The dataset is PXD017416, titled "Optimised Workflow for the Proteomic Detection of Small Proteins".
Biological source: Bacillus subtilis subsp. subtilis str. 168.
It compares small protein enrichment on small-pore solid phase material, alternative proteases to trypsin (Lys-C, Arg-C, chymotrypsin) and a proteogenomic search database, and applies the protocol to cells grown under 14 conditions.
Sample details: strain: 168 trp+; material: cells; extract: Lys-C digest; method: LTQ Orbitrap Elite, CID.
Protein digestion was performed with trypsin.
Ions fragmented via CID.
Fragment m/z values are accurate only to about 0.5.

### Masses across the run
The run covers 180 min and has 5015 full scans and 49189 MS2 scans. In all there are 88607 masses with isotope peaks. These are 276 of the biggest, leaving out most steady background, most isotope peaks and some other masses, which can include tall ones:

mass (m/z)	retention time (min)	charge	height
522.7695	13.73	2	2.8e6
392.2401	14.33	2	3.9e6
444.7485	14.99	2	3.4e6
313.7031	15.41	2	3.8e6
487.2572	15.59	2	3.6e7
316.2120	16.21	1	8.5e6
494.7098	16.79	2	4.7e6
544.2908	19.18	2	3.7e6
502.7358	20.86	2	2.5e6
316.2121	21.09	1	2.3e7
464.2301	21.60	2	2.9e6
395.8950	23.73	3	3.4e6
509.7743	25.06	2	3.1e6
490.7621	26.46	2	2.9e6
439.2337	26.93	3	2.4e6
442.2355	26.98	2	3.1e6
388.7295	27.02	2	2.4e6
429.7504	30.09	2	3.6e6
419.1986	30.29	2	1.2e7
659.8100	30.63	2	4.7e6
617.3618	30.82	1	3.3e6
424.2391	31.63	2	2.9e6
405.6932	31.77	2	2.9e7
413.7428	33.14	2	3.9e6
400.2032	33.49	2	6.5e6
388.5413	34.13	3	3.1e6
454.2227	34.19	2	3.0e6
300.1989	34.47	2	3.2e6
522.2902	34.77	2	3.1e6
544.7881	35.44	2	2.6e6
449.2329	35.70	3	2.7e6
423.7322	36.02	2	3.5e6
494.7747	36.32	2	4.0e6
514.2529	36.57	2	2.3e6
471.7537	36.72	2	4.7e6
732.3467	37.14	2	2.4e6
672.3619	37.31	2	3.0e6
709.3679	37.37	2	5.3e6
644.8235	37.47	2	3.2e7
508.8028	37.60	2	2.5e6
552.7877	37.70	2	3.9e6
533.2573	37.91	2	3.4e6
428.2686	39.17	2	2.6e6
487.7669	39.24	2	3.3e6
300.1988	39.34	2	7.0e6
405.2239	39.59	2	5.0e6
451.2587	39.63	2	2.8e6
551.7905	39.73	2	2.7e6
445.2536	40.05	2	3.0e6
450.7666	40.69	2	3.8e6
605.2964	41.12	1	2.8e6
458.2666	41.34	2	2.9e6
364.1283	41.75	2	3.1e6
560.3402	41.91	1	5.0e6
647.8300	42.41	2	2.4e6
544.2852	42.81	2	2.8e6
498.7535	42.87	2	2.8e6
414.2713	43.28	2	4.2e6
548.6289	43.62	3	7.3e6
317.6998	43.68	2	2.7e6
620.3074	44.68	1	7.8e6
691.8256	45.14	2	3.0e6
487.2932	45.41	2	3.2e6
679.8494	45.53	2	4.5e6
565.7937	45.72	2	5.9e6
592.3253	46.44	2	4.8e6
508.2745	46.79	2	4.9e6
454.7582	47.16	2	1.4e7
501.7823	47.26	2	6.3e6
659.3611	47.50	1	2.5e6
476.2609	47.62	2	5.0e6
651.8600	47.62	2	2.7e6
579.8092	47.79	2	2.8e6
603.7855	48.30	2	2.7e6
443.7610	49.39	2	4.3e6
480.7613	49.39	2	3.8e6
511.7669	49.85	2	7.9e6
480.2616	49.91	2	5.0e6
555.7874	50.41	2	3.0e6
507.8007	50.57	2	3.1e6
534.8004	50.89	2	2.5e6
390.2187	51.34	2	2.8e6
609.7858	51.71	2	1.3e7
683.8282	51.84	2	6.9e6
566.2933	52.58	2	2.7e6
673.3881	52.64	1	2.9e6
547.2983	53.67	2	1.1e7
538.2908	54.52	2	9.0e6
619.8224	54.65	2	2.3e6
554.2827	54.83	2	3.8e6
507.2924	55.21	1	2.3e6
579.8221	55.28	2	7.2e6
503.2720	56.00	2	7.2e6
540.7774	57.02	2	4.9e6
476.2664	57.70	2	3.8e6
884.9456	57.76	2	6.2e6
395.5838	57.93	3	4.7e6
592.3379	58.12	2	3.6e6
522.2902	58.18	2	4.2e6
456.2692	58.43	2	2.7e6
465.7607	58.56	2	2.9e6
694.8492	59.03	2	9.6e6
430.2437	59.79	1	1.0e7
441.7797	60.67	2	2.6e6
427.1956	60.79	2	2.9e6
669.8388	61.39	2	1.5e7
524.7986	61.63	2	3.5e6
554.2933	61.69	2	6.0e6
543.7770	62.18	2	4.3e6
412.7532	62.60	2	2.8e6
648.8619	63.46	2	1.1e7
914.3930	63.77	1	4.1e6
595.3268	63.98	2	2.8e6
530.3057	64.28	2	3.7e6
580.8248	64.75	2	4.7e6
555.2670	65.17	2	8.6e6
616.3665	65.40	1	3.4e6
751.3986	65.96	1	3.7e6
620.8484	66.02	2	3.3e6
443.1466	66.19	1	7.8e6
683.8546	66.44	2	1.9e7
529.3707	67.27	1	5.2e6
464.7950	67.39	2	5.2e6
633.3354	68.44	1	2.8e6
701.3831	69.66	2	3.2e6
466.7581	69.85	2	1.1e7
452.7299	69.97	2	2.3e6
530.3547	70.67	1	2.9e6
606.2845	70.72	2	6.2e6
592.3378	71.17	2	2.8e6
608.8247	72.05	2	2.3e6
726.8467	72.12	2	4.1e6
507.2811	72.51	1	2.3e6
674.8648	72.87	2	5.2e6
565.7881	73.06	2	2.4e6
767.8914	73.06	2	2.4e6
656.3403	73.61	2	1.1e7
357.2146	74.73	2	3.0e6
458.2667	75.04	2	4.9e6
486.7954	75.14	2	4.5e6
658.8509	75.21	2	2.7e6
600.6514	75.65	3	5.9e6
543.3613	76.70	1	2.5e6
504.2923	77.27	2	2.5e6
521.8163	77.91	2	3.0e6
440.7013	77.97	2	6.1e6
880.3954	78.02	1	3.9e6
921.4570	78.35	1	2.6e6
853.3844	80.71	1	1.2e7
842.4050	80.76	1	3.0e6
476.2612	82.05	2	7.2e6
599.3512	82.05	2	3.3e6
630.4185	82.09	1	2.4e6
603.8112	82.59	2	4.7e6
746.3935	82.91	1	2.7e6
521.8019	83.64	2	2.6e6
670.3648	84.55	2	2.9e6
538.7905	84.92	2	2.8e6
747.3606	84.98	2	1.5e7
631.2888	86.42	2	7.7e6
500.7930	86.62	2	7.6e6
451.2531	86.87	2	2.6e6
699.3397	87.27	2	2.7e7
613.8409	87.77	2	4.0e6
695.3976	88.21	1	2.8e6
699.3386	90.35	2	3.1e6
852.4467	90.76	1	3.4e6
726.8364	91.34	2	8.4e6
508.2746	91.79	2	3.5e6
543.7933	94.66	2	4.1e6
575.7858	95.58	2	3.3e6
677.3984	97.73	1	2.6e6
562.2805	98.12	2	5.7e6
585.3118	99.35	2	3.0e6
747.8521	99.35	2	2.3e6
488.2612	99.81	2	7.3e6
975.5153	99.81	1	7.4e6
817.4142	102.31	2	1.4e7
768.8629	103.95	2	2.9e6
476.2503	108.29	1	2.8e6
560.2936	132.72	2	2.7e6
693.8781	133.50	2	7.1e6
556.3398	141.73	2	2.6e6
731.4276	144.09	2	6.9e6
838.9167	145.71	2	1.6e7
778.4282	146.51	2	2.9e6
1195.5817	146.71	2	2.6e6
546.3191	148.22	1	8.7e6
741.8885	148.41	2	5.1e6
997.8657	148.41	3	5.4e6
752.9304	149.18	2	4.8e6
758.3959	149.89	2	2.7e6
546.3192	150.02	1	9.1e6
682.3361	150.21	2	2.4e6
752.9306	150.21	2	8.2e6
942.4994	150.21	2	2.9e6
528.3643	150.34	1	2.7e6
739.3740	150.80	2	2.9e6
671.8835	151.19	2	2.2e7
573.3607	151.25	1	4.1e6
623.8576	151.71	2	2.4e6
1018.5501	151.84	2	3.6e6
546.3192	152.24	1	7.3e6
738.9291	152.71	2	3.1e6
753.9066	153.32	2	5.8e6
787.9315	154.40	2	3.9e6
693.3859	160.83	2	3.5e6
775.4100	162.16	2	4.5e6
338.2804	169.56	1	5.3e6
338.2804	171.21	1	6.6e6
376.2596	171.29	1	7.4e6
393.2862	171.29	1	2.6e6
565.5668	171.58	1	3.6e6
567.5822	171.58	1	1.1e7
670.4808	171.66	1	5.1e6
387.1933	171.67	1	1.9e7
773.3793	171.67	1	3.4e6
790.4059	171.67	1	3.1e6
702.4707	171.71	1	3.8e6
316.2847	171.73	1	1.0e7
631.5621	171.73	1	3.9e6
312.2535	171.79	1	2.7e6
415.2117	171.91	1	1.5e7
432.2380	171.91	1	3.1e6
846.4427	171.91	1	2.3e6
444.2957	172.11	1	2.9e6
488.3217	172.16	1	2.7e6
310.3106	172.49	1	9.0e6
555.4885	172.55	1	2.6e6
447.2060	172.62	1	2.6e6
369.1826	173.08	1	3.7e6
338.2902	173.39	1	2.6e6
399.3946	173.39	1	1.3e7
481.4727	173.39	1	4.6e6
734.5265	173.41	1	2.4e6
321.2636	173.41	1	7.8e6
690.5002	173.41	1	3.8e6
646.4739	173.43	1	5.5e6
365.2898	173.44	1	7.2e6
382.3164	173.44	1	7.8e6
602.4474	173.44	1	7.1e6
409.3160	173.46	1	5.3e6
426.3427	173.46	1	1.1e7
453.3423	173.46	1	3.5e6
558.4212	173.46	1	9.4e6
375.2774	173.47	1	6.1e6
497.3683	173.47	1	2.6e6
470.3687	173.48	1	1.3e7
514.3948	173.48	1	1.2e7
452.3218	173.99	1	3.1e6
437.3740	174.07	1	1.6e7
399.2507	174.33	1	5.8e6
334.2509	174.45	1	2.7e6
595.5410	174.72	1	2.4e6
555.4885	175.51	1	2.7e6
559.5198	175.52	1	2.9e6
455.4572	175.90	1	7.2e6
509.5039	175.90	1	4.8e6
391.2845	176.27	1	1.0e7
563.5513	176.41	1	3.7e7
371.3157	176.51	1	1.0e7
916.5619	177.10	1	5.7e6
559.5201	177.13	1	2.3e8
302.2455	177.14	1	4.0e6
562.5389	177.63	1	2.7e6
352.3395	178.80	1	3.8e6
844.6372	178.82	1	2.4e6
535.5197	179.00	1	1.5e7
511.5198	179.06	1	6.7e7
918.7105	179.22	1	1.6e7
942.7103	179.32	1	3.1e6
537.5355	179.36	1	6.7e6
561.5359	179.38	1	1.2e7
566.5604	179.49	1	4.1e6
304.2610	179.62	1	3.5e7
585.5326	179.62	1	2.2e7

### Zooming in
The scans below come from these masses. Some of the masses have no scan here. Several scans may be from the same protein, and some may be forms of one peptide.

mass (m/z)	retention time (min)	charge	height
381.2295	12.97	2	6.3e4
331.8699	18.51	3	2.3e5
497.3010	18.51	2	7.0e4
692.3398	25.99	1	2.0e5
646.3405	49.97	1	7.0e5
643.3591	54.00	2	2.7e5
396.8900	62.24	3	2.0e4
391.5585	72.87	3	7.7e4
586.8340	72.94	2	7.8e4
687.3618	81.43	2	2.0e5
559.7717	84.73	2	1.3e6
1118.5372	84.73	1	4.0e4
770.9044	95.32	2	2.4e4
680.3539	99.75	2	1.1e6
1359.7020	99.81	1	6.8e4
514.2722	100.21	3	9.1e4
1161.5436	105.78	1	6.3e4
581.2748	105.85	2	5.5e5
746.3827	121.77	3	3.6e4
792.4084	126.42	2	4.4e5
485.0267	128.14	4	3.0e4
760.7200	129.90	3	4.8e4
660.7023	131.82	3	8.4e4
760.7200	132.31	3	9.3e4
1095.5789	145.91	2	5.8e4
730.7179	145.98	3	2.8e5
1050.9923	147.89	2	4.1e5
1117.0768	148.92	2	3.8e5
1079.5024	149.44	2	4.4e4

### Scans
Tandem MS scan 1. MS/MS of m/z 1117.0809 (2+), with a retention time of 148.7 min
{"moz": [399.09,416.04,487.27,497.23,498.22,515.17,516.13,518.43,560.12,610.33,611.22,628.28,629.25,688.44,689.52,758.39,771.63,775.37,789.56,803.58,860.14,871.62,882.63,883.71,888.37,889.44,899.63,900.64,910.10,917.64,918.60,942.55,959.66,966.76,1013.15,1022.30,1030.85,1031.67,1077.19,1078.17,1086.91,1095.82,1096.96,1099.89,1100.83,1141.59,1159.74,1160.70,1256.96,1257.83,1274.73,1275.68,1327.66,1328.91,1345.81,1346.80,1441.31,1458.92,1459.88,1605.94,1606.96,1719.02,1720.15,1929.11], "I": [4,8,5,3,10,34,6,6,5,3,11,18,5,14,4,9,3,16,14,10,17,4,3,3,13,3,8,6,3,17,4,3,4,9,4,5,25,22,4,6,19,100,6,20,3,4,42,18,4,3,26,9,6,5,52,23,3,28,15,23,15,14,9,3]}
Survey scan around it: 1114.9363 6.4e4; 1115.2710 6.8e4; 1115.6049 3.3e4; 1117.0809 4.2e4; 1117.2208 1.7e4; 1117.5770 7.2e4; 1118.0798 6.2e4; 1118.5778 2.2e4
Labelled peaks:
518.43	y5
688.44	y7
789.56	y8
917.64	y9
1159.74	y11
1274.73	y12
1345.81	y13
1458.92	y14
1605.94	y15
803.58	y15++
1719.02	y16
860.14	y16++
966.76	y18++
416.04	b3
515.17	b4
628.28	b5
775.37	b6
888.37	b7
959.66	b8
1929.11	b17
771.63	y8-H2O
899.63	y9-H2O
1141.59	y11-H2O
1327.66	y13-H2O
1022.30	y19-H2O++
399.09	b3-NH3
497.23	b4-H2O
498.22	b4-NH3
610.33	b5-H2O
611.22	b5-NH3
758.39	b6-NH3
871.62	b7-NH3
942.55	b8-NH3
487.27	a4
1030.85	y10 or y19++
516.13	b4 M+1
629.25	b5 M+1
689.52	y7 M+1
889.44	b7 M+1
918.60	y9 M+1
1160.70	y11 M+1
1275.68	y12 M+1
1346.80	y13 M+1
1459.88	y14 M+1
1606.96	y15 M+1
1720.15	y16 M+1
Proposed sequence: [Carbamyl]-EENVLFIADEIQTGLGRTGK (moderate, 75%) / something unlisted (very weak, 25%)
Source protein: Ornithine aminotransferase (rocD, P38021), if the peptide is right

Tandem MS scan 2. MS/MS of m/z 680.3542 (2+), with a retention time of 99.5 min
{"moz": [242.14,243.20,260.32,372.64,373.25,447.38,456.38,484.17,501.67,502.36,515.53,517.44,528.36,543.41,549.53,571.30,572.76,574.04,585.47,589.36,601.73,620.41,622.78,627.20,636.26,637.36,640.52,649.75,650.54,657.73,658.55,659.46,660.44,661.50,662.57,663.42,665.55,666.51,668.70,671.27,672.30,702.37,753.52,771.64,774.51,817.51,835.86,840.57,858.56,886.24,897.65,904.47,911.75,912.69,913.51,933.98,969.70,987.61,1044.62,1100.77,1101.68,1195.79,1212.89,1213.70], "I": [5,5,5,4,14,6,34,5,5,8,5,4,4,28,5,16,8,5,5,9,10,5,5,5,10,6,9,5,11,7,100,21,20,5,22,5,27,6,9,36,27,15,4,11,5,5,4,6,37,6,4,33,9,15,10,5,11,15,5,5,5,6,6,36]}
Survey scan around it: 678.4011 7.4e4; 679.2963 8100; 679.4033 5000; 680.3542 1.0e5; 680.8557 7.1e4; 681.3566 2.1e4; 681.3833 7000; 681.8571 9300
Labelled peaks:
260.32	y2
456.38	y4
543.41	y5
658.55	y6
771.64	y7
858.56	y8
987.61	y9
373.25	b3
502.36	b4
589.36	b5
702.37	b6
817.51	b7
904.47	b8
1213.70	b11
243.20	y2-NH3
640.52	y6-H2O
753.52	y7-H2O
840.57	y8-H2O
242.14	b2-H2O
484.17	b4-H2O
571.30	b5-H2O
1195.79	b11-H2O
671.27	precursor-H2O++
659.46	y6 M+1
Proposed sequence: [Carbamyl]-SELESIDSPVIK (strong, 85%) / something unlisted (very weak, 15%)
Source protein: Ornithine aminotransferase (rocD, P38021)

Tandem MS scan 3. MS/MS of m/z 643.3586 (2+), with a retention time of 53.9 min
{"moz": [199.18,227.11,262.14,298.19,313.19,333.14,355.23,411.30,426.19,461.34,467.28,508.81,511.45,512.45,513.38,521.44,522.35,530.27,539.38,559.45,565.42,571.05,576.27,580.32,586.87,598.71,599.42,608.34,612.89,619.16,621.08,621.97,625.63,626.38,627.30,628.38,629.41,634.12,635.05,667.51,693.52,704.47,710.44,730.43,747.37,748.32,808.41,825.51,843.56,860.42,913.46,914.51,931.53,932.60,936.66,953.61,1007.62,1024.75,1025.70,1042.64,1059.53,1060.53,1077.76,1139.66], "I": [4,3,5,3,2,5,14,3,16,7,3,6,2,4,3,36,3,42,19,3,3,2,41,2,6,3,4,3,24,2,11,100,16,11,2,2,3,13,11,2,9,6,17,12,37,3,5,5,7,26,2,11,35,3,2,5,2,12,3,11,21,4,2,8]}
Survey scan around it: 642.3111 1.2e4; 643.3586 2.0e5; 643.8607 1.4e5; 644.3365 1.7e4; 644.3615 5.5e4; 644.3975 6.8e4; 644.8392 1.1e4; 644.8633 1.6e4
Labelled peaks:
262.14	y2
333.14	y3
461.34	y4
576.27	y5
747.37	y6
860.42	y7
931.53	y8
1059.53	y9
530.27	y9++
586.87	y10++
227.11	b2
355.23	b3
426.19	b4
539.38	b5
710.44	b6
825.51	b7
953.61	b8
1024.75	b9
1139.66	b10
730.43	y6-NH3
913.46	y8-H2O
914.51	y8-NH3
693.52	b6-NH3
808.41	b7-NH3
936.66	b8-NH3
1007.62	b9-NH3
199.18	a2
511.45	a5
521.44	b5-H2O or y9-H2O++
634.12	precursor-H2O++
748.32	y6 M+1
932.60	y8 M+1
1025.70	b9 M+1
1060.53	y9 M+1
Proposed sequence: IIQALK[Carbamyl]DQADK (strong, 90%)
Source protein: Ornithine aminotransferase (rocD, P38021)

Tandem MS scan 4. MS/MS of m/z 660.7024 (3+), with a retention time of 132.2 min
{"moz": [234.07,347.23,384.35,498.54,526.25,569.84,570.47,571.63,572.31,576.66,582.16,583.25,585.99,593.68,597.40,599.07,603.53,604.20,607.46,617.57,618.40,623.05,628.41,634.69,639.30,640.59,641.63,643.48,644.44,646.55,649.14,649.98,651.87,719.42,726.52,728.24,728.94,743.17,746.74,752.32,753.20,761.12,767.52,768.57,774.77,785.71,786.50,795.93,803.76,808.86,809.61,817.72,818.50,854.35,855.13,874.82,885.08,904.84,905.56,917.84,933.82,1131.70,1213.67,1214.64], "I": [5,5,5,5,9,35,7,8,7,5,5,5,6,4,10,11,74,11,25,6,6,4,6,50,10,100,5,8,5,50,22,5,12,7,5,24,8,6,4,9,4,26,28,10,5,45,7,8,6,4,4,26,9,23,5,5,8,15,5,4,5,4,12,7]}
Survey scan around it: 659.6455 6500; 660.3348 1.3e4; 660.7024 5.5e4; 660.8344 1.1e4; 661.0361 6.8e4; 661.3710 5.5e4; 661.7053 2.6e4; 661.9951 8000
Labelled peaks:
234.07	y2
347.23	y3
767.52	y7
384.35	y7++
571.63	y10++
728.24	y13++
785.71	y14++
854.35	y15++
569.84	y15+++
904.84	y16++
603.53	y16+++
526.25	b4
726.52	b6
498.54	b8++
1213.67	b10
607.46	b10++
761.12	b13++
817.72	b14++
917.84	b16++
752.32	b13-H2O++ or b13-NH3++
768.57	y7 M+1
1214.64	b10 M+1
Proposed sequence: [Carbamyl]-ETHDTVIRFAPPLIISK (moderate, 75%) / something unlisted (very weak, 25%)
Source protein: Ornithine aminotransferase (rocD, P38021), if the peptide is right

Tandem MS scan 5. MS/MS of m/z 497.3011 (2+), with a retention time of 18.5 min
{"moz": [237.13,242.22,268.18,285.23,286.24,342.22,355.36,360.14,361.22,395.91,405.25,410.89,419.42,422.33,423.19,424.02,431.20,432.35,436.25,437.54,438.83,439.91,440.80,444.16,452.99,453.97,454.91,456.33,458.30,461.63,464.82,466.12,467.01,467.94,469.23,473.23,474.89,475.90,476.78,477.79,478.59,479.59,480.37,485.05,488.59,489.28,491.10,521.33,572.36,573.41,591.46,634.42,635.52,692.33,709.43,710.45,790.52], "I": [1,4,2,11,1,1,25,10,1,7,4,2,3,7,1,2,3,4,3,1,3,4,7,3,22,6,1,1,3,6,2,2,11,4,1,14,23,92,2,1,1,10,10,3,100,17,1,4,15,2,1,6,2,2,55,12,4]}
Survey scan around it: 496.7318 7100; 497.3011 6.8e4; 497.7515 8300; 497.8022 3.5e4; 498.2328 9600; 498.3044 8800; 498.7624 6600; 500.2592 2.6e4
Labelled peaks:
360.14	y3
473.23	y4
572.36	y5
709.43	y6
355.36	y6++
440.80	y7++
285.23	b2
422.33	b3
521.33	b4
634.42	b5
790.52	b6
452.99	b7++
268.18	b2-NH3
405.25	b3-NH3
488.59	precursor-H2O++
489.28	precursor-NH3++
361.22	y3 M+1
423.19	b3 M+1
573.41	y5 M+1
635.52	b5 M+1
710.45	y6 M+1
Proposed sequence: IK[Carbamyl]HVLRNA (moderate, 70%) / [Carbamyl]-IKHVLRNA (very weak, 20%)
These differ only in where the modification sits.
Source protein: Ornithine aminotransferase (rocD, P38021)

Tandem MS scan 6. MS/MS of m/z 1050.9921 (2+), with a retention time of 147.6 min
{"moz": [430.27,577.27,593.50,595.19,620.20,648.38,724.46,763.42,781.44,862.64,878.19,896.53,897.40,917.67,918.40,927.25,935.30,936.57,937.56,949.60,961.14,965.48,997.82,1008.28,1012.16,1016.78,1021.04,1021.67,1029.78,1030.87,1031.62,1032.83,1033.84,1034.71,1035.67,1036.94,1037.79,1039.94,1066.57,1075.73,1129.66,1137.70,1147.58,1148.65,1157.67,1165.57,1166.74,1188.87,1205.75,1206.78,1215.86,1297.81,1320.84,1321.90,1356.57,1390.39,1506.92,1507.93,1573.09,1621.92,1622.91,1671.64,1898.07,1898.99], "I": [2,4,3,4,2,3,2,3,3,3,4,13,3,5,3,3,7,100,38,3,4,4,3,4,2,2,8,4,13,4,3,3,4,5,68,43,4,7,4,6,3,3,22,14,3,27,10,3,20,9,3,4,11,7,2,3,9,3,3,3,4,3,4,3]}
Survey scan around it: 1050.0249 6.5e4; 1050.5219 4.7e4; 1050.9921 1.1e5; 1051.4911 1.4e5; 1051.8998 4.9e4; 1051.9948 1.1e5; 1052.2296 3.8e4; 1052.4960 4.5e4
Labelled peaks:
430.27	y4
593.50	y5
724.46	y6
936.57	y8
1035.67	y9
1205.75	y11
1320.84	y12
1506.92	y13
1621.92	y14
927.25	y16++
595.19	b5
781.44	b6
896.53	b7
1066.57	b9
1165.57	b10
1671.64	b14
1898.07	b16
1188.87	y11-NH3
577.27	b5-H2O
763.42	b6-H2O
935.30	b8-H2O
1147.58	b10-H2O
897.40	b7 M+1
937.56	y8 M+1
1166.74	b10 M+1
1206.78	y11 M+1
1321.90	y12 M+1
1507.93	y13 M+1
1898.99	b16 M+1
Proposed sequence: TFAC[Carbamidomethyl]DWDGIVPDMYILGK (very strong, 99%)
Source protein: Ornithine aminotransferase (rocD, P38021)

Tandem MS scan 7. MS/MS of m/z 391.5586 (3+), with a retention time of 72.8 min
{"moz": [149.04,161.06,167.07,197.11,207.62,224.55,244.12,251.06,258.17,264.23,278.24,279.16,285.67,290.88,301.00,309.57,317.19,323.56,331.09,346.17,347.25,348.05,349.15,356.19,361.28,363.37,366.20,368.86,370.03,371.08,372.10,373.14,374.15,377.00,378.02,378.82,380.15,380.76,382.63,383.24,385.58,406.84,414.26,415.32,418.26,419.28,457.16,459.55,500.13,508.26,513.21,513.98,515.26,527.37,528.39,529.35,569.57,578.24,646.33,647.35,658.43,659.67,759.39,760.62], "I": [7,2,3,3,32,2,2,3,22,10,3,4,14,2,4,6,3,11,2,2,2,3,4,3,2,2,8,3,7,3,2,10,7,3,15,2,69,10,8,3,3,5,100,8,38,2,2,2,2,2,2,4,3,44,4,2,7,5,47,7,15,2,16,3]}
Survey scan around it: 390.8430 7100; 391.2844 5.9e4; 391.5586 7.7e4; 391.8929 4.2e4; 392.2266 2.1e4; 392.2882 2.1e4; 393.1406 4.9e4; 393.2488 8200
Labelled peaks:
317.19	y3
414.26	y4
207.62	y4++
527.37	y5
264.23	y5++
658.43	y6
378.02	y7++
406.84	y8++
361.28	b3
418.26	b4
515.26	b5
258.17	b5++
646.33	b6
323.56	b6++
759.39	b7
380.15	b7++
197.11	b2-NH3
415.32	y4 M+1
419.28	b4 M+1
528.39	y5 M+1
647.35	b6 M+1
Proposed sequence: RGFGPMLPGIK (very strong, 99%)
Source protein: Ornithine aminotransferase (rocD, P38021)

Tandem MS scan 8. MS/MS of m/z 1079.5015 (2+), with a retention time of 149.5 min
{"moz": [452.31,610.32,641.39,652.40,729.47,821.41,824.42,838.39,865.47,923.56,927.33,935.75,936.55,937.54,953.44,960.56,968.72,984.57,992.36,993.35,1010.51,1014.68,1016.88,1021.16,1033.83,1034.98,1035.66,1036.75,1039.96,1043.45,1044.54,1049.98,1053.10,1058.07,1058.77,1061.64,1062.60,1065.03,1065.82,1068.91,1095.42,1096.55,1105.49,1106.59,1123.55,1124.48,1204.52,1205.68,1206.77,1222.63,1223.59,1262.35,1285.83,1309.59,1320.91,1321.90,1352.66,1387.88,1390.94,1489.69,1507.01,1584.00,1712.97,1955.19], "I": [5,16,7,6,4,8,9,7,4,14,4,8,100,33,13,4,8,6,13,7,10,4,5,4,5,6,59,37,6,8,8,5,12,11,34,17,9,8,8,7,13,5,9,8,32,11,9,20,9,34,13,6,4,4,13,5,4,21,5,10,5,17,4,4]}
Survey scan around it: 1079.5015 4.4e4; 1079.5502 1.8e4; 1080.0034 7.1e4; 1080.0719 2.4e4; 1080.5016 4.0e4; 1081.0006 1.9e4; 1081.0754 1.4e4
Labelled peaks:
936.55	y8
1035.66	y9
1205.68	y11
1320.91	y12
652.40	b5
838.39	b6
953.44	b7
1010.51	b8
1123.55	b9
1222.63	b10
992.36	b8-H2O
1105.49	b9-H2O
1204.52	b10-H2O
821.41	b6-NH3 or y7-H2O
937.54	y8 M+1
993.35	b8-H2O M+1
1036.75	y9 M+1
1124.48	b9 M+1
1206.77	y11 M+1
1223.59	b10 M+1
1321.90	y12 M+1
Proposed sequence: [Carbamidomethyl]-TFAC[Carbamidomethyl]DWDGIVPDMYILGK (very weak, 35%) / something unlisted (moderate, 65%)
Source protein: Ornithine aminotransferase (rocD, P38021), if the peptide is right

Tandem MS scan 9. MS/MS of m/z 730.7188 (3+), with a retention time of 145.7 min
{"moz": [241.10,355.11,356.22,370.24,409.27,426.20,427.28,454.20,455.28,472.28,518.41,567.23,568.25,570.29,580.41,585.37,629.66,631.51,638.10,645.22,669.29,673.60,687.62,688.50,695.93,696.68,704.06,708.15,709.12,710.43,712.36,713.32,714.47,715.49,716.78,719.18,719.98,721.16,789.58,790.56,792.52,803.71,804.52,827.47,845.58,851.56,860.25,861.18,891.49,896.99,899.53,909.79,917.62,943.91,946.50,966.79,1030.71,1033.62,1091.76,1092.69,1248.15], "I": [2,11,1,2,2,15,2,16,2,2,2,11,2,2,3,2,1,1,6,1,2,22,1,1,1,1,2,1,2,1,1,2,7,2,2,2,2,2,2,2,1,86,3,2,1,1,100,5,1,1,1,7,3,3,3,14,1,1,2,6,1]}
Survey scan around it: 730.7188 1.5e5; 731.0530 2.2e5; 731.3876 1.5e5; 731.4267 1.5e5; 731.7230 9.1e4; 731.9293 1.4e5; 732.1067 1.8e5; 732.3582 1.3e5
Labelled peaks:
789.58	y8
917.62	y9
580.41	y11++
638.10	y12++
673.60	y13++
803.71	y15++
860.25	y16++
909.79	y17++
966.79	y18++
241.10	b2-H2O
355.11	b3-H2O
454.20	b4-H2O
567.23	b5-H2O
714.47	b6-H2O
356.22	b3-H2O M+1
715.49	b6-H2O M+1
Proposed sequence: EENVLFIADEIQTGLGRTGK (very strong, 99%)
Source protein: Ornithine aminotransferase (rocD, P38021)

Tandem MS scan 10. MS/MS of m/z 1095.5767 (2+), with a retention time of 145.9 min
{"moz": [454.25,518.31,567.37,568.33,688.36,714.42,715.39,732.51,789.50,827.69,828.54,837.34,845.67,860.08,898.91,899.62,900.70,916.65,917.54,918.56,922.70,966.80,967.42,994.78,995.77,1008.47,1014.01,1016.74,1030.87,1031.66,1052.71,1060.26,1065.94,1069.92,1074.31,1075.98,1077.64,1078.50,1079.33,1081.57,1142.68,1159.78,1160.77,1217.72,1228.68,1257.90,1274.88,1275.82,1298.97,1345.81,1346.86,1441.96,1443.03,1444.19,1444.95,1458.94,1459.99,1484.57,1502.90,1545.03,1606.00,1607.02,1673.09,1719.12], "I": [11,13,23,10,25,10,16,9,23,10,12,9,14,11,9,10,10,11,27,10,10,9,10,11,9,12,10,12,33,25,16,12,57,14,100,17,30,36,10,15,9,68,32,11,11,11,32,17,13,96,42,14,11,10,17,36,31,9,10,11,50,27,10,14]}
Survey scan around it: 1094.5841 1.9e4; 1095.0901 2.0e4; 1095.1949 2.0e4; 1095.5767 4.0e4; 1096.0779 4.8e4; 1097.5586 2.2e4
Same neutral mass as scan 9, at another charge and at about the same time. The peaks in common include that scan's y8, y9, y16++ and y18++.
Labelled peaks:
518.31	y5
688.36	y7
789.50	y8
917.54	y9
1030.87	y10
1159.78	y11
1274.88	y12
1345.81	y13
1458.94	y14
1606.00	y15
1719.12	y16
860.08	y16++
966.80	y18++
732.51	b6
845.67	b7
916.65	b8
1502.90	b13
1673.09	b15
1441.96	y14-NH3
454.25	b4-H2O
567.37	b5-H2O
714.42	b6-H2O
715.39	b6-NH3
827.69	b7-H2O
828.54	b7-NH3
899.62	b8-NH3 or y9-H2O
900.70	y9-NH3 or y17-H2O++
1142.68	b10-H2O or y11-NH3
918.56	y9 M+1
1275.82	y12 M+1
1346.86	y13 M+1
1443.03	y14-NH3 M+1
1459.99	y14 M+1
1607.02	y15 M+1
Proposed sequence: EENVLFIADEIQTGLGRTGK (very strong, 99%)
Source protein: Ornithine aminotransferase (rocD, P38021)

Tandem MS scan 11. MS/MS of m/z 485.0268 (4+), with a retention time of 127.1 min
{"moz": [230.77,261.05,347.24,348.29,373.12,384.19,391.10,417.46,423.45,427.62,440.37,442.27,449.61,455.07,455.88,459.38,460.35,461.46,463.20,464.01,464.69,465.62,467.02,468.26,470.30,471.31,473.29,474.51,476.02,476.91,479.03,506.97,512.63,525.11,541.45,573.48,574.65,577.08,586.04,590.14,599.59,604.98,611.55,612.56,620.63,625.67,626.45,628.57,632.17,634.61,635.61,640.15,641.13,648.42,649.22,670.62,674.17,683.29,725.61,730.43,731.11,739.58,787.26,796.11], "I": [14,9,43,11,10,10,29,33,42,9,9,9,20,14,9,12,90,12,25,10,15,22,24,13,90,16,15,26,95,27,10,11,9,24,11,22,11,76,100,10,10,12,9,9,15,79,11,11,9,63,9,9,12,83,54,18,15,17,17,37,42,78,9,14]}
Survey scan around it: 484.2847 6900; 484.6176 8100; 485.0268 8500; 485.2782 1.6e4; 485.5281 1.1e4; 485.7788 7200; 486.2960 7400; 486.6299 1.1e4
Labelled peaks:
347.24	y3
460.35	y4
573.48	y5
670.62	y6
586.04	b10++
634.61	b11++
423.45	b11+++
739.58	b13++
796.11	b14++
683.29	b6 or b12++
461.46	y4 M+1
Proposed sequence: ETHDTVIRFAPPLIISK (very strong, 99%)
Source protein: Ornithine aminotransferase (rocD, P38021)

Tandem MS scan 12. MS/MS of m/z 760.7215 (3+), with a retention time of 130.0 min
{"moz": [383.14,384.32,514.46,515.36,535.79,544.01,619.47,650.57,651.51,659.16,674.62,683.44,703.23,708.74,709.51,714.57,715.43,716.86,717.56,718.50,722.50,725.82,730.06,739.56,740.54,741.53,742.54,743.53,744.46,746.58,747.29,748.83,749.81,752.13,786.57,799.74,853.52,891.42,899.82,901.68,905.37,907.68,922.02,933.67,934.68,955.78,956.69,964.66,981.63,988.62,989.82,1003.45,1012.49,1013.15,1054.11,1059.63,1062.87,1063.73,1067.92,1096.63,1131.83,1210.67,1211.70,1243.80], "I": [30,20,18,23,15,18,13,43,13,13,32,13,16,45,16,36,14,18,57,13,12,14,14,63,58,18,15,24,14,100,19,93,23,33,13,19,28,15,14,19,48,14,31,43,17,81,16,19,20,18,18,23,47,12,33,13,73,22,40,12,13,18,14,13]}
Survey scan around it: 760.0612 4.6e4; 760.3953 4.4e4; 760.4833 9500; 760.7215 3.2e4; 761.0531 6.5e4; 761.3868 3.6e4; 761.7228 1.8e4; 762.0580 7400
Labelled peaks:
683.44	y5
853.52	y7
981.63	y8
1096.63	y9
1210.67	y10
674.62	y11++
905.37	y15++
955.78	y16++
1012.49	y17++
1062.87	y18++
786.57	b7
933.67	b8
535.79	b9++
650.57	b11++
714.57	b12++
799.74	b14++
1067.92	b18++
722.50	y6-H2O
964.66	y8-NH3
1003.45	b17++ or y17-H2O++
934.68	b8 M+1
1211.70	y10 M+1
Proposed sequence: [Carbamyl]-ITLTSRAFHNDQLGPFYEK (strong, 90%)
Source protein: Ornithine aminotransferase (rocD, P38021)

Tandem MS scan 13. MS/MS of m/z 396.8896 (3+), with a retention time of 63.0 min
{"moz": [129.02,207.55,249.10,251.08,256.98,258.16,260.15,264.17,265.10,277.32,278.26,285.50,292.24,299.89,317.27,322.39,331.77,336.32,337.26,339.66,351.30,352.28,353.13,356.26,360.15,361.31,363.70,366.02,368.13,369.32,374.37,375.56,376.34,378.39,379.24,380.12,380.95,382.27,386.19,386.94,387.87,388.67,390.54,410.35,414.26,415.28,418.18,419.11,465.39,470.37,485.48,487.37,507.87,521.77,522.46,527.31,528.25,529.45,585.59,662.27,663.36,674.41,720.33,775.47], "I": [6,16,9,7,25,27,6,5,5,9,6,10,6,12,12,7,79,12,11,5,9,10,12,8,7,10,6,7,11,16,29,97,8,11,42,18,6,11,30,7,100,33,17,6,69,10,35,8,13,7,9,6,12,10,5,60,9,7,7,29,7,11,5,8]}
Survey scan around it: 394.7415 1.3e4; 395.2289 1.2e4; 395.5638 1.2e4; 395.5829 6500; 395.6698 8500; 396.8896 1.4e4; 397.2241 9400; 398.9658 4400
Against scan 7, the neutral mass is about 15.99 Da heavier. Recurring here: that scan's b3, b4, b5++, y3, y4, y5 and y5++. Moved by the same mass, divided by the ion's charge: scan 7's b6 to 662.27, b6++ to 331.77, b7 to 775.47, b7++ to 387.87, y6 to 674.41.
Labelled peaks:
260.15	y2
317.27	y3
414.26	y4
527.31	y5
264.17	y5++
674.41	y6
386.19	y7++
361.31	b3
418.18	b4
258.16	b5++
662.27	b6
331.77	b6++
775.47	b7
387.87	b7++
465.39	b9++
521.77	b10++
249.10	b5-H2O++
379.24	b7-H2O++
415.28	y4 M+1
419.11	b4 M+1
528.25	y5 M+1
663.36	b6 M+1
Proposed sequence: RGFGPM[Oxidation]LPGIK (very strong, 99%)
Source protein: Ornithine aminotransferase (rocD, P38021)

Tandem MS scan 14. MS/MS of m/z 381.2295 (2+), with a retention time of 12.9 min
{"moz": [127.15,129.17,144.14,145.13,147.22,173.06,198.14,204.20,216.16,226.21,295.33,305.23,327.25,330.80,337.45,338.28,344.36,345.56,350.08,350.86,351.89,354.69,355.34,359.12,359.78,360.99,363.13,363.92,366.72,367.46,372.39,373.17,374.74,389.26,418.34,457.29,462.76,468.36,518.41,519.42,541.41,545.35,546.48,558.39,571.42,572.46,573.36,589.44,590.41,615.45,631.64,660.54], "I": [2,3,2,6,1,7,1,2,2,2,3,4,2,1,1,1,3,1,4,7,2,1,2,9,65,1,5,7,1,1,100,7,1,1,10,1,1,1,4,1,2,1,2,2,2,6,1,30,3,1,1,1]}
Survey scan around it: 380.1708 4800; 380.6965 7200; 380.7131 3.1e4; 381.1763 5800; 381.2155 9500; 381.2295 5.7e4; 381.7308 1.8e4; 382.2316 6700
Labelled peaks:
204.20	y2
305.23	y3
418.34	y4
589.44	y5
295.33	y5++
173.06	b2
344.36	b3
129.17	y1-H2O
572.46	y5-NH3
145.13	a2
372.39	precursor-H2O++
573.36	y5-NH3 M+1
590.41	y5 M+1
Proposed sequence: TAK[Carbamyl]LTGK (strong, 90%)
Source protein: Ornithine aminotransferase (rocD, P38021)

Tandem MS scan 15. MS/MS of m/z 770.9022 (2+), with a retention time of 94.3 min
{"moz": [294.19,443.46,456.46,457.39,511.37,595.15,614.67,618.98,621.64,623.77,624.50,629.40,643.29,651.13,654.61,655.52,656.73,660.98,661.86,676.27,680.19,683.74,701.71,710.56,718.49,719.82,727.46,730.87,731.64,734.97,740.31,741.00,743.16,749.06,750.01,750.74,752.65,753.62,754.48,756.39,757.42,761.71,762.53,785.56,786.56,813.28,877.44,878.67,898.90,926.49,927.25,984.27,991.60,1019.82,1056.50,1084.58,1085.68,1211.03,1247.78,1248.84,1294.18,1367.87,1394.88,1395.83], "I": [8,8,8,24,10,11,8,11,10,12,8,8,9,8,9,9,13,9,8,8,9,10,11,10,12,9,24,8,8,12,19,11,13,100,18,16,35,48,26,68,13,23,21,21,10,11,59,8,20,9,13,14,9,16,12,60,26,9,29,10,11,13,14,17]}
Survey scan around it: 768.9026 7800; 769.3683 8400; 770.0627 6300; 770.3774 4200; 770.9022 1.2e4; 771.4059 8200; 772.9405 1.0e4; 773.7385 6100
Labelled peaks:
294.19	y2
457.39	y3
643.29	y5
756.39	y6
443.46	y7++
621.64	y10++
456.46	b4
785.56	b7
1084.58	b10
1247.78	b11
1394.88	b12
757.42	y6 M+1
786.56	b7 M+1
1248.84	b11 M+1
Proposed sequence: LADRSLELGEYFK (very strong, 99%)
Source protein: Ornithine aminotransferase (rocD, P38021)

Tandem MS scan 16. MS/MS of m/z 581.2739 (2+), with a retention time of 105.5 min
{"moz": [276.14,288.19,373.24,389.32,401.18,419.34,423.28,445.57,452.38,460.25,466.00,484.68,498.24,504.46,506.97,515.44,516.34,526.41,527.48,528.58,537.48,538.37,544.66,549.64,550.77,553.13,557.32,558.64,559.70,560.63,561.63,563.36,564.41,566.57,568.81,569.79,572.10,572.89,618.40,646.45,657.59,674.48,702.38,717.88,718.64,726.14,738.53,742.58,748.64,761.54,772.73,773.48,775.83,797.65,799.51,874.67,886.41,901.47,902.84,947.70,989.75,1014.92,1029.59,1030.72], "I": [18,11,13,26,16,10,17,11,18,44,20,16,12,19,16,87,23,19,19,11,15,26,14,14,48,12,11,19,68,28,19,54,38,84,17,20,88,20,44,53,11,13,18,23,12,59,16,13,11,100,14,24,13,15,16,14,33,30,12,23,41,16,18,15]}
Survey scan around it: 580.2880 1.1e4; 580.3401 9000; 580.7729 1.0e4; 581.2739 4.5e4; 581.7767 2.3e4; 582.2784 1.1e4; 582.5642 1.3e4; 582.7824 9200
Labelled peaks:
276.14	y2
389.32	y3
460.25	y4
646.45	y5
761.54	y6
874.67	y7
989.75	y8
288.19	b2
401.18	b3
702.38	b5
773.48	b6
886.41	b7
498.24	b4-H2O
373.24	a3
572.10	precursor-H2O++
Proposed sequence: [Carbamyl]-EDLDWAIEK (strong, 85%) / something unlisted (very weak, 15%)
Source protein: Ornithine aminotransferase (rocD, P38021)

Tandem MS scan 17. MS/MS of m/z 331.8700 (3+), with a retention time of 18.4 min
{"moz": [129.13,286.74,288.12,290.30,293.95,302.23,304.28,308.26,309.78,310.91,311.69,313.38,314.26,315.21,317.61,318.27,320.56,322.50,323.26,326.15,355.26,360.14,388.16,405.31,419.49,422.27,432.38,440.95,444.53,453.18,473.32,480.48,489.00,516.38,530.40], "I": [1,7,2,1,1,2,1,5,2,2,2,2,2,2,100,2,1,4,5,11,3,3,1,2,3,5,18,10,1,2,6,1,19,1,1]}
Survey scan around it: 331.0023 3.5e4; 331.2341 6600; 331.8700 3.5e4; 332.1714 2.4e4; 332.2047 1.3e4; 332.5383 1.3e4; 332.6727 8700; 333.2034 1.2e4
Labelled peaks:
360.14	y3
473.32	y4
286.74	y5++
355.26	y6++
419.49	y7++
422.27	b3
317.61	b5++
405.31	b3-NH3
326.15	precursor-H2O+++
Proposed sequence: [Carbamyl]-IKHVLRNA (moderate, 75%) / IK[Carbamyl]HVLRNA (very weak, 15%)
These differ only in where the modification sits.
Source protein: Ornithine aminotransferase (rocD, P38021)

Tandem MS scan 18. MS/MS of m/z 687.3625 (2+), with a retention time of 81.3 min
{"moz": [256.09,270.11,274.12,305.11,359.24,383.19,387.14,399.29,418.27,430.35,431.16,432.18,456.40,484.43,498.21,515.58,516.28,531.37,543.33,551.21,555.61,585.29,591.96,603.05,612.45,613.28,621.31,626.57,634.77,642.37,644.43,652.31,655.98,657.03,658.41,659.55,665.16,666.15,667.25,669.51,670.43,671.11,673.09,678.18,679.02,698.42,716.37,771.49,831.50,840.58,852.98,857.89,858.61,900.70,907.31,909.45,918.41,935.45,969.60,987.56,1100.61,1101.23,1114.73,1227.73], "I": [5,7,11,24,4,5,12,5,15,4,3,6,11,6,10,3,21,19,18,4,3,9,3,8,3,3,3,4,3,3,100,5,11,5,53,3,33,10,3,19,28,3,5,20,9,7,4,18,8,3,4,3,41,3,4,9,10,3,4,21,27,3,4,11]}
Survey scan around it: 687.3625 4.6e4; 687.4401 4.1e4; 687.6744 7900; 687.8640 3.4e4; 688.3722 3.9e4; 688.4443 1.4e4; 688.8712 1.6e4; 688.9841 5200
Against scan 2, this peptide measures about 14.02 Da heavier. Recurring here: that scan's y4, y5, y6, y7, y8 and y9. Shifted by that mass: scan 2's b3 to 387.14, b4 to 516.28, b6 to 716.37, b7 to 831.50, b8 to 918.41.
Labelled peaks:
456.40	y4
543.33	y5
658.41	y6
771.49	y7
858.61	y8
987.56	y9
1100.61	y10
274.12	b2
387.14	b3
516.28	b4
716.37	b6
831.50	b7
918.41	b8
1227.73	b11
840.58	y8-H2O
969.60	y9-H2O
256.09	b2-H2O
498.21	b4-H2O
585.29	b5-H2O
698.42	b6-H2O
678.18	precursor-H2O++
659.55	y6 M+1
Proposed sequence: [Carbamidomethyl]-SELESIDSPVIK (moderate, 70%) / something unlisted (very weak, 30%)
Source protein: Ornithine aminotransferase (rocD, P38021), if the peptide is right

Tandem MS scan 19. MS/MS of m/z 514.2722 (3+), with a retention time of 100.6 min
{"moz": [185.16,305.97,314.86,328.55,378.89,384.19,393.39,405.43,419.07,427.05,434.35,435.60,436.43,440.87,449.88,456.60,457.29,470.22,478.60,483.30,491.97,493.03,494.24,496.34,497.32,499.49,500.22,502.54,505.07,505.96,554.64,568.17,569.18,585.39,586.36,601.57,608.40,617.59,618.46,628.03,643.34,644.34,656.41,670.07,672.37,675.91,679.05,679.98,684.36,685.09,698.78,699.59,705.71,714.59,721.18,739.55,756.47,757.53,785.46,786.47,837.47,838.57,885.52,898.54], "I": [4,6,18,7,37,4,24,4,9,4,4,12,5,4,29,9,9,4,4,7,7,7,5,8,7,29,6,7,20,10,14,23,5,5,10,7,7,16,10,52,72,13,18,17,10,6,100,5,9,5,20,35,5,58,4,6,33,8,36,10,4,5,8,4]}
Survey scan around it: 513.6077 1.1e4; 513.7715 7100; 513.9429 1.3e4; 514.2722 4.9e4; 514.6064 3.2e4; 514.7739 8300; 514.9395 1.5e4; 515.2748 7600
The same neutral mass as scan 15, at another charge, but 6 min later. Shared peaks include that scan's b7, y3, y5 and y6.
Labelled peaks:
457.29	y3
586.36	y4
643.34	y5
756.47	y6
378.89	y6++
885.52	y7
679.05	y11++
714.59	y12++
185.16	b2
656.41	b6
785.46	b7
393.39	b7++
898.54	b8
449.88	b8++
670.07	y11-H2O++
644.34	y5 M+1
757.53	y6 M+1
786.47	b7 M+1
Proposed sequence: LADRSLELGEYFK (very strong, 99%)
Source protein: Ornithine aminotransferase (rocD, P38021)

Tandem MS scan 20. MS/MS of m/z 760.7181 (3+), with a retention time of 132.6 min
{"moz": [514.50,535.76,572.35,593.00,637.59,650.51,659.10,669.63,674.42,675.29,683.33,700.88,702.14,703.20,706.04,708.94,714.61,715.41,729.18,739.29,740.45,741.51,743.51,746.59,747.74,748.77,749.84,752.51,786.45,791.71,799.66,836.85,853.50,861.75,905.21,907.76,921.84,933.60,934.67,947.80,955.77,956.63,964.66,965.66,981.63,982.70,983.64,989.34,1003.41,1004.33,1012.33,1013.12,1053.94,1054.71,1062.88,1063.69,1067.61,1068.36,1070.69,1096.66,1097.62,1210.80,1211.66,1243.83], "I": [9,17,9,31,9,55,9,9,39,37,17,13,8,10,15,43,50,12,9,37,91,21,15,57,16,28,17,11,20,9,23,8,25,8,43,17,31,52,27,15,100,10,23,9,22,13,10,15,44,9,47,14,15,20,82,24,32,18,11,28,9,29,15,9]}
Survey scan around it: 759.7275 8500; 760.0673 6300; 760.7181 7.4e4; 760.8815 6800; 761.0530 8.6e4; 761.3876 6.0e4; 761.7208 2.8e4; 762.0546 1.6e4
Same precursor as scan 12, but 3 min later. Recurring here: scan 12's y8, y9, y10, y11++, y15++, y16++, y17++ and y18++.
Labelled peaks:
683.33	y5
740.45	y6
853.50	y7
981.63	y8
1096.66	y9
1210.80	y10
674.42	y11++
861.75	y14++
905.21	y15++
955.77	y16++
1012.33	y17++
1062.88	y18++
708.94	y18+++
786.45	b7
933.60	b8
1070.69	b9
593.00	b10++
650.51	b11++
714.61	b12++
799.66	b14++
921.84	b16++
1003.41	b17++
1067.61	b18++
741.51	y6 M+1
934.67	b8 M+1
982.70	y8 M+1
1097.62	y9 M+1
1211.66	y10 M+1
Proposed sequence: [Carbamyl]-ITLTSRAFHNDQLGPFYEK (strong, 85%) / something unlisted (very weak, 15%)
Source protein: Ornithine aminotransferase (rocD, P38021)

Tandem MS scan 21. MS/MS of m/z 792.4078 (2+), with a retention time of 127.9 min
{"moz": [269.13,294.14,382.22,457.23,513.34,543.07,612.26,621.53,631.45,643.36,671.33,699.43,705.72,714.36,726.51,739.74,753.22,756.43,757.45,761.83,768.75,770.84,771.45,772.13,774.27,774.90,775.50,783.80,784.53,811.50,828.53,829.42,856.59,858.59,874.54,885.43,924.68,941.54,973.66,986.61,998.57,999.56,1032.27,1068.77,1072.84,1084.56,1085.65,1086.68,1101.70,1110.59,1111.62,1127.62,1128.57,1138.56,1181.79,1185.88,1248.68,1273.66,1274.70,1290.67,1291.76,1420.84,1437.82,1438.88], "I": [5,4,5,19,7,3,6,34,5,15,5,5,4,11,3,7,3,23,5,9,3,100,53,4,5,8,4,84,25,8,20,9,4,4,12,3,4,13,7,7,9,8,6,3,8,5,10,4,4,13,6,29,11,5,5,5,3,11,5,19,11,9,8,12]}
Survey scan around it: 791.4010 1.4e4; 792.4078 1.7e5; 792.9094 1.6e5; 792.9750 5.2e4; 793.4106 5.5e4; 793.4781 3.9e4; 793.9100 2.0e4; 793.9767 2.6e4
Relative to scan 19, the neutral mass is about 43.01 Da heavier. The peaks in common include scan 19's y3, y5, y6, y7 and y12++. Shifted by that mass: that scan's b6 to 699.43, b7 to 828.53, b8 to 941.54.
Labelled peaks:
294.14	y2
457.23	y3
643.36	y5
756.43	y6
885.43	y7
1085.65	y9
621.53	y10++
714.36	y12++
699.43	b6
828.53	b7
941.54	b8
1127.62	b10
1290.67	b11
1437.82	b12
811.50	b7-NH3
1110.59	b10-NH3
1273.66	b11-NH3
1420.84	b12-NH3
998.57	y8 or b9
783.80	precursor-H2O++
757.45	y6 M+1
829.42	b7 M+1
1086.68	y9 M+1
1111.62	b10-NH3 M+1
1128.57	b10 M+1
1274.70	b11-NH3 M+1
1291.76	b11 M+1
Proposed sequence: [Carbamyl]-LADRSLELGEYFK (strong, 90%)
Source protein: Ornithine aminotransferase (rocD, P38021)

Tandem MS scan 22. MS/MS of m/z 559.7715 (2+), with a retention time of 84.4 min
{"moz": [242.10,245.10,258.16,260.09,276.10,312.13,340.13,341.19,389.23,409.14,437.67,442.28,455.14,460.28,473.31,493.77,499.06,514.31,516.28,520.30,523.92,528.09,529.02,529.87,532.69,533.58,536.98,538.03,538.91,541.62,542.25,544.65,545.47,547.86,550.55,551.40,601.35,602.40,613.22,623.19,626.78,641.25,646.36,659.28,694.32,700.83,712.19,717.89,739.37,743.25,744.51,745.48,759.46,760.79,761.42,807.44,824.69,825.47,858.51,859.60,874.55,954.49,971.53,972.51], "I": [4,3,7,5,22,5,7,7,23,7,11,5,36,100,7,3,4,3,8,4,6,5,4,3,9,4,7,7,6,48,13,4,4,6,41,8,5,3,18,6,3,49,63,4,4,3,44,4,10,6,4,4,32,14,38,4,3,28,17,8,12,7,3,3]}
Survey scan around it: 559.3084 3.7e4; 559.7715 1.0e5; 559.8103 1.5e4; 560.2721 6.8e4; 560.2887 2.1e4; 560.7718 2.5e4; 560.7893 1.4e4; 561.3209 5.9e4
Against scan 16, this peptide measures about 43.00 Da lighter. The peaks in common include that scan's y2, y3, y4, y5, y6 and y7. Shifted by that mass: that scan's b2 to 245.10, b5 to 659.28.
Labelled peaks:
276.10	y2
389.23	y3
460.28	y4
646.36	y5
761.42	y6
874.55	y7
437.67	y7++
245.10	b2
473.31	b4
659.28	b5
258.16	y2-H2O
442.28	y4-H2O
971.53	y8-H2O
340.13	b3-H2O
455.14	b4-H2O
641.25	b5-H2O
825.47	b7-H2O
954.49	b8-H2O
550.55	precursor-H2O++
Proposed sequence: EDLDWAIEK (very strong, 99%)
Source protein: Ornithine aminotransferase (rocD, P38021)

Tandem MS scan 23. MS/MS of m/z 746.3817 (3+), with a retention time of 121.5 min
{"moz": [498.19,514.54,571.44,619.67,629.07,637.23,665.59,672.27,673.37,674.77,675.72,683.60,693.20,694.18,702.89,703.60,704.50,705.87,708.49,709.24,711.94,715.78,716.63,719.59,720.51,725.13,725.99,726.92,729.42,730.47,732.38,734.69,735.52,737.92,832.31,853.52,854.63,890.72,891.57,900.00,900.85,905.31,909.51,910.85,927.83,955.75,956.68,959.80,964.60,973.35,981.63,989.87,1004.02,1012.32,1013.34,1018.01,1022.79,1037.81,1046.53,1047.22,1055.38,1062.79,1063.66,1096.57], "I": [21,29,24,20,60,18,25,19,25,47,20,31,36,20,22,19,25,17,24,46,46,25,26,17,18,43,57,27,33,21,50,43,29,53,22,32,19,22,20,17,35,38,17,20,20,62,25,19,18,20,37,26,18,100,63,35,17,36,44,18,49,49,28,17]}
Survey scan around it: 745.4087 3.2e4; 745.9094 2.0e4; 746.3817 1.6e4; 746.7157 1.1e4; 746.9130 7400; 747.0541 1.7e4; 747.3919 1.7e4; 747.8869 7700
Against scan 20, the neutral mass is about 43.01 Da lighter. Recurring here: scan 20's y7, y8, y9, y11++, y15++, y16++, y17++ and y18++. Shifted by that mass, divided by the ion's charge: that scan's b8 to 890.72, b10++ to 571.44, b11++ to 629.07, b12++ to 693.20, b16++ to 900.00.
Labelled peaks:
683.60	y5
853.52	y7
981.63	y8
1096.57	y9
674.77	y11++
905.31	y15++
955.75	y16++
1012.32	y17++
1062.79	y18++
890.72	b8
514.54	b9++
571.44	b10++
629.07	b11++
693.20	b12++
900.00	b16++
964.60	y8-NH3
854.63	y7 M+1
Proposed sequence: ITLTSRAFHNDQLGPFYEK (very strong, 99%)
Source protein: Ornithine aminotransferase (rocD, P38021)

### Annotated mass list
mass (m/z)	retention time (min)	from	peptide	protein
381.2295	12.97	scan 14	TAK[Carbamyl]LTGK	rocD
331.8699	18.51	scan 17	[Carbamyl]-IKHVLRNA (site uncertain)	rocD
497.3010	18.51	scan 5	IK[Carbamyl]HVLRNA (site uncertain)	rocD
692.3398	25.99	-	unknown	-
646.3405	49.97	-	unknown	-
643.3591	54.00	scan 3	IIQALK[Carbamyl]DQADK	rocD
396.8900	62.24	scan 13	RGFGPM[Oxidation]LPGIK	rocD
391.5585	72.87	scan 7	RGFGPMLPGIK	rocD
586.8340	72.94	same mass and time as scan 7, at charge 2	RGFGPMLPGIK	rocD
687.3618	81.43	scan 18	[Carbamidomethyl]-SELESIDSPVIK (uncertain)	rocD, if the peptide is right
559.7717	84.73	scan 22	EDLDWAIEK	rocD
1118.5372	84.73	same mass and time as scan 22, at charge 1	EDLDWAIEK	rocD
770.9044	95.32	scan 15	LADRSLELGEYFK	rocD
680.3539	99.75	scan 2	[Carbamyl]-SELESIDSPVIK	rocD
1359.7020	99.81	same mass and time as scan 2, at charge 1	[Carbamyl]-SELESIDSPVIK	rocD
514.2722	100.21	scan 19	LADRSLELGEYFK	rocD
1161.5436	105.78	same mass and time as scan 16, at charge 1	[Carbamyl]-EDLDWAIEK	rocD
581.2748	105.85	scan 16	[Carbamyl]-EDLDWAIEK	rocD
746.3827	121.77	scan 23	ITLTSRAFHNDQLGPFYEK	rocD
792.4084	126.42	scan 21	[Carbamyl]-LADRSLELGEYFK	rocD
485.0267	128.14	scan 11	ETHDTVIRFAPPLIISK	rocD
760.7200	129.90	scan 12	[Carbamyl]-ITLTSRAFHNDQLGPFYEK	rocD
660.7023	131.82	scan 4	[Carbamyl]-ETHDTVIRFAPPLIISK (uncertain)	rocD, if the peptide is right
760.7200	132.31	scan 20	[Carbamyl]-ITLTSRAFHNDQLGPFYEK	rocD
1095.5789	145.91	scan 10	EENVLFIADEIQTGLGRTGK	rocD
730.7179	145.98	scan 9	EENVLFIADEIQTGLGRTGK	rocD
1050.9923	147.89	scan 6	TFAC[Carbamidomethyl]DWDGIVPDMYILGK	rocD
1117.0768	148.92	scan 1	[Carbamyl]-EENVLFIADEIQTGLGRTGK (uncertain)	rocD, if the peptide is right
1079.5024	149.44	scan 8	[Carbamidomethyl]-TFAC[Carbamidomethyl]DWDGIVPDMYILGK (only a guess)	rocD, if the peptide is right

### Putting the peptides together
- Scans 2, 3, 5, 6, 7, 9, 10, 11, 12, 13, 14, 15, 16, 17, 19, 20, 21, 22 and 23: 11 peptides of Ornithine aminotransferase (rocD, P38021). These scans cover residues 64-100, 162-172, 221-258, 311-335 and 368-401 of its 401 residues. Scans 1, 4, 8 and 18 may belong here too.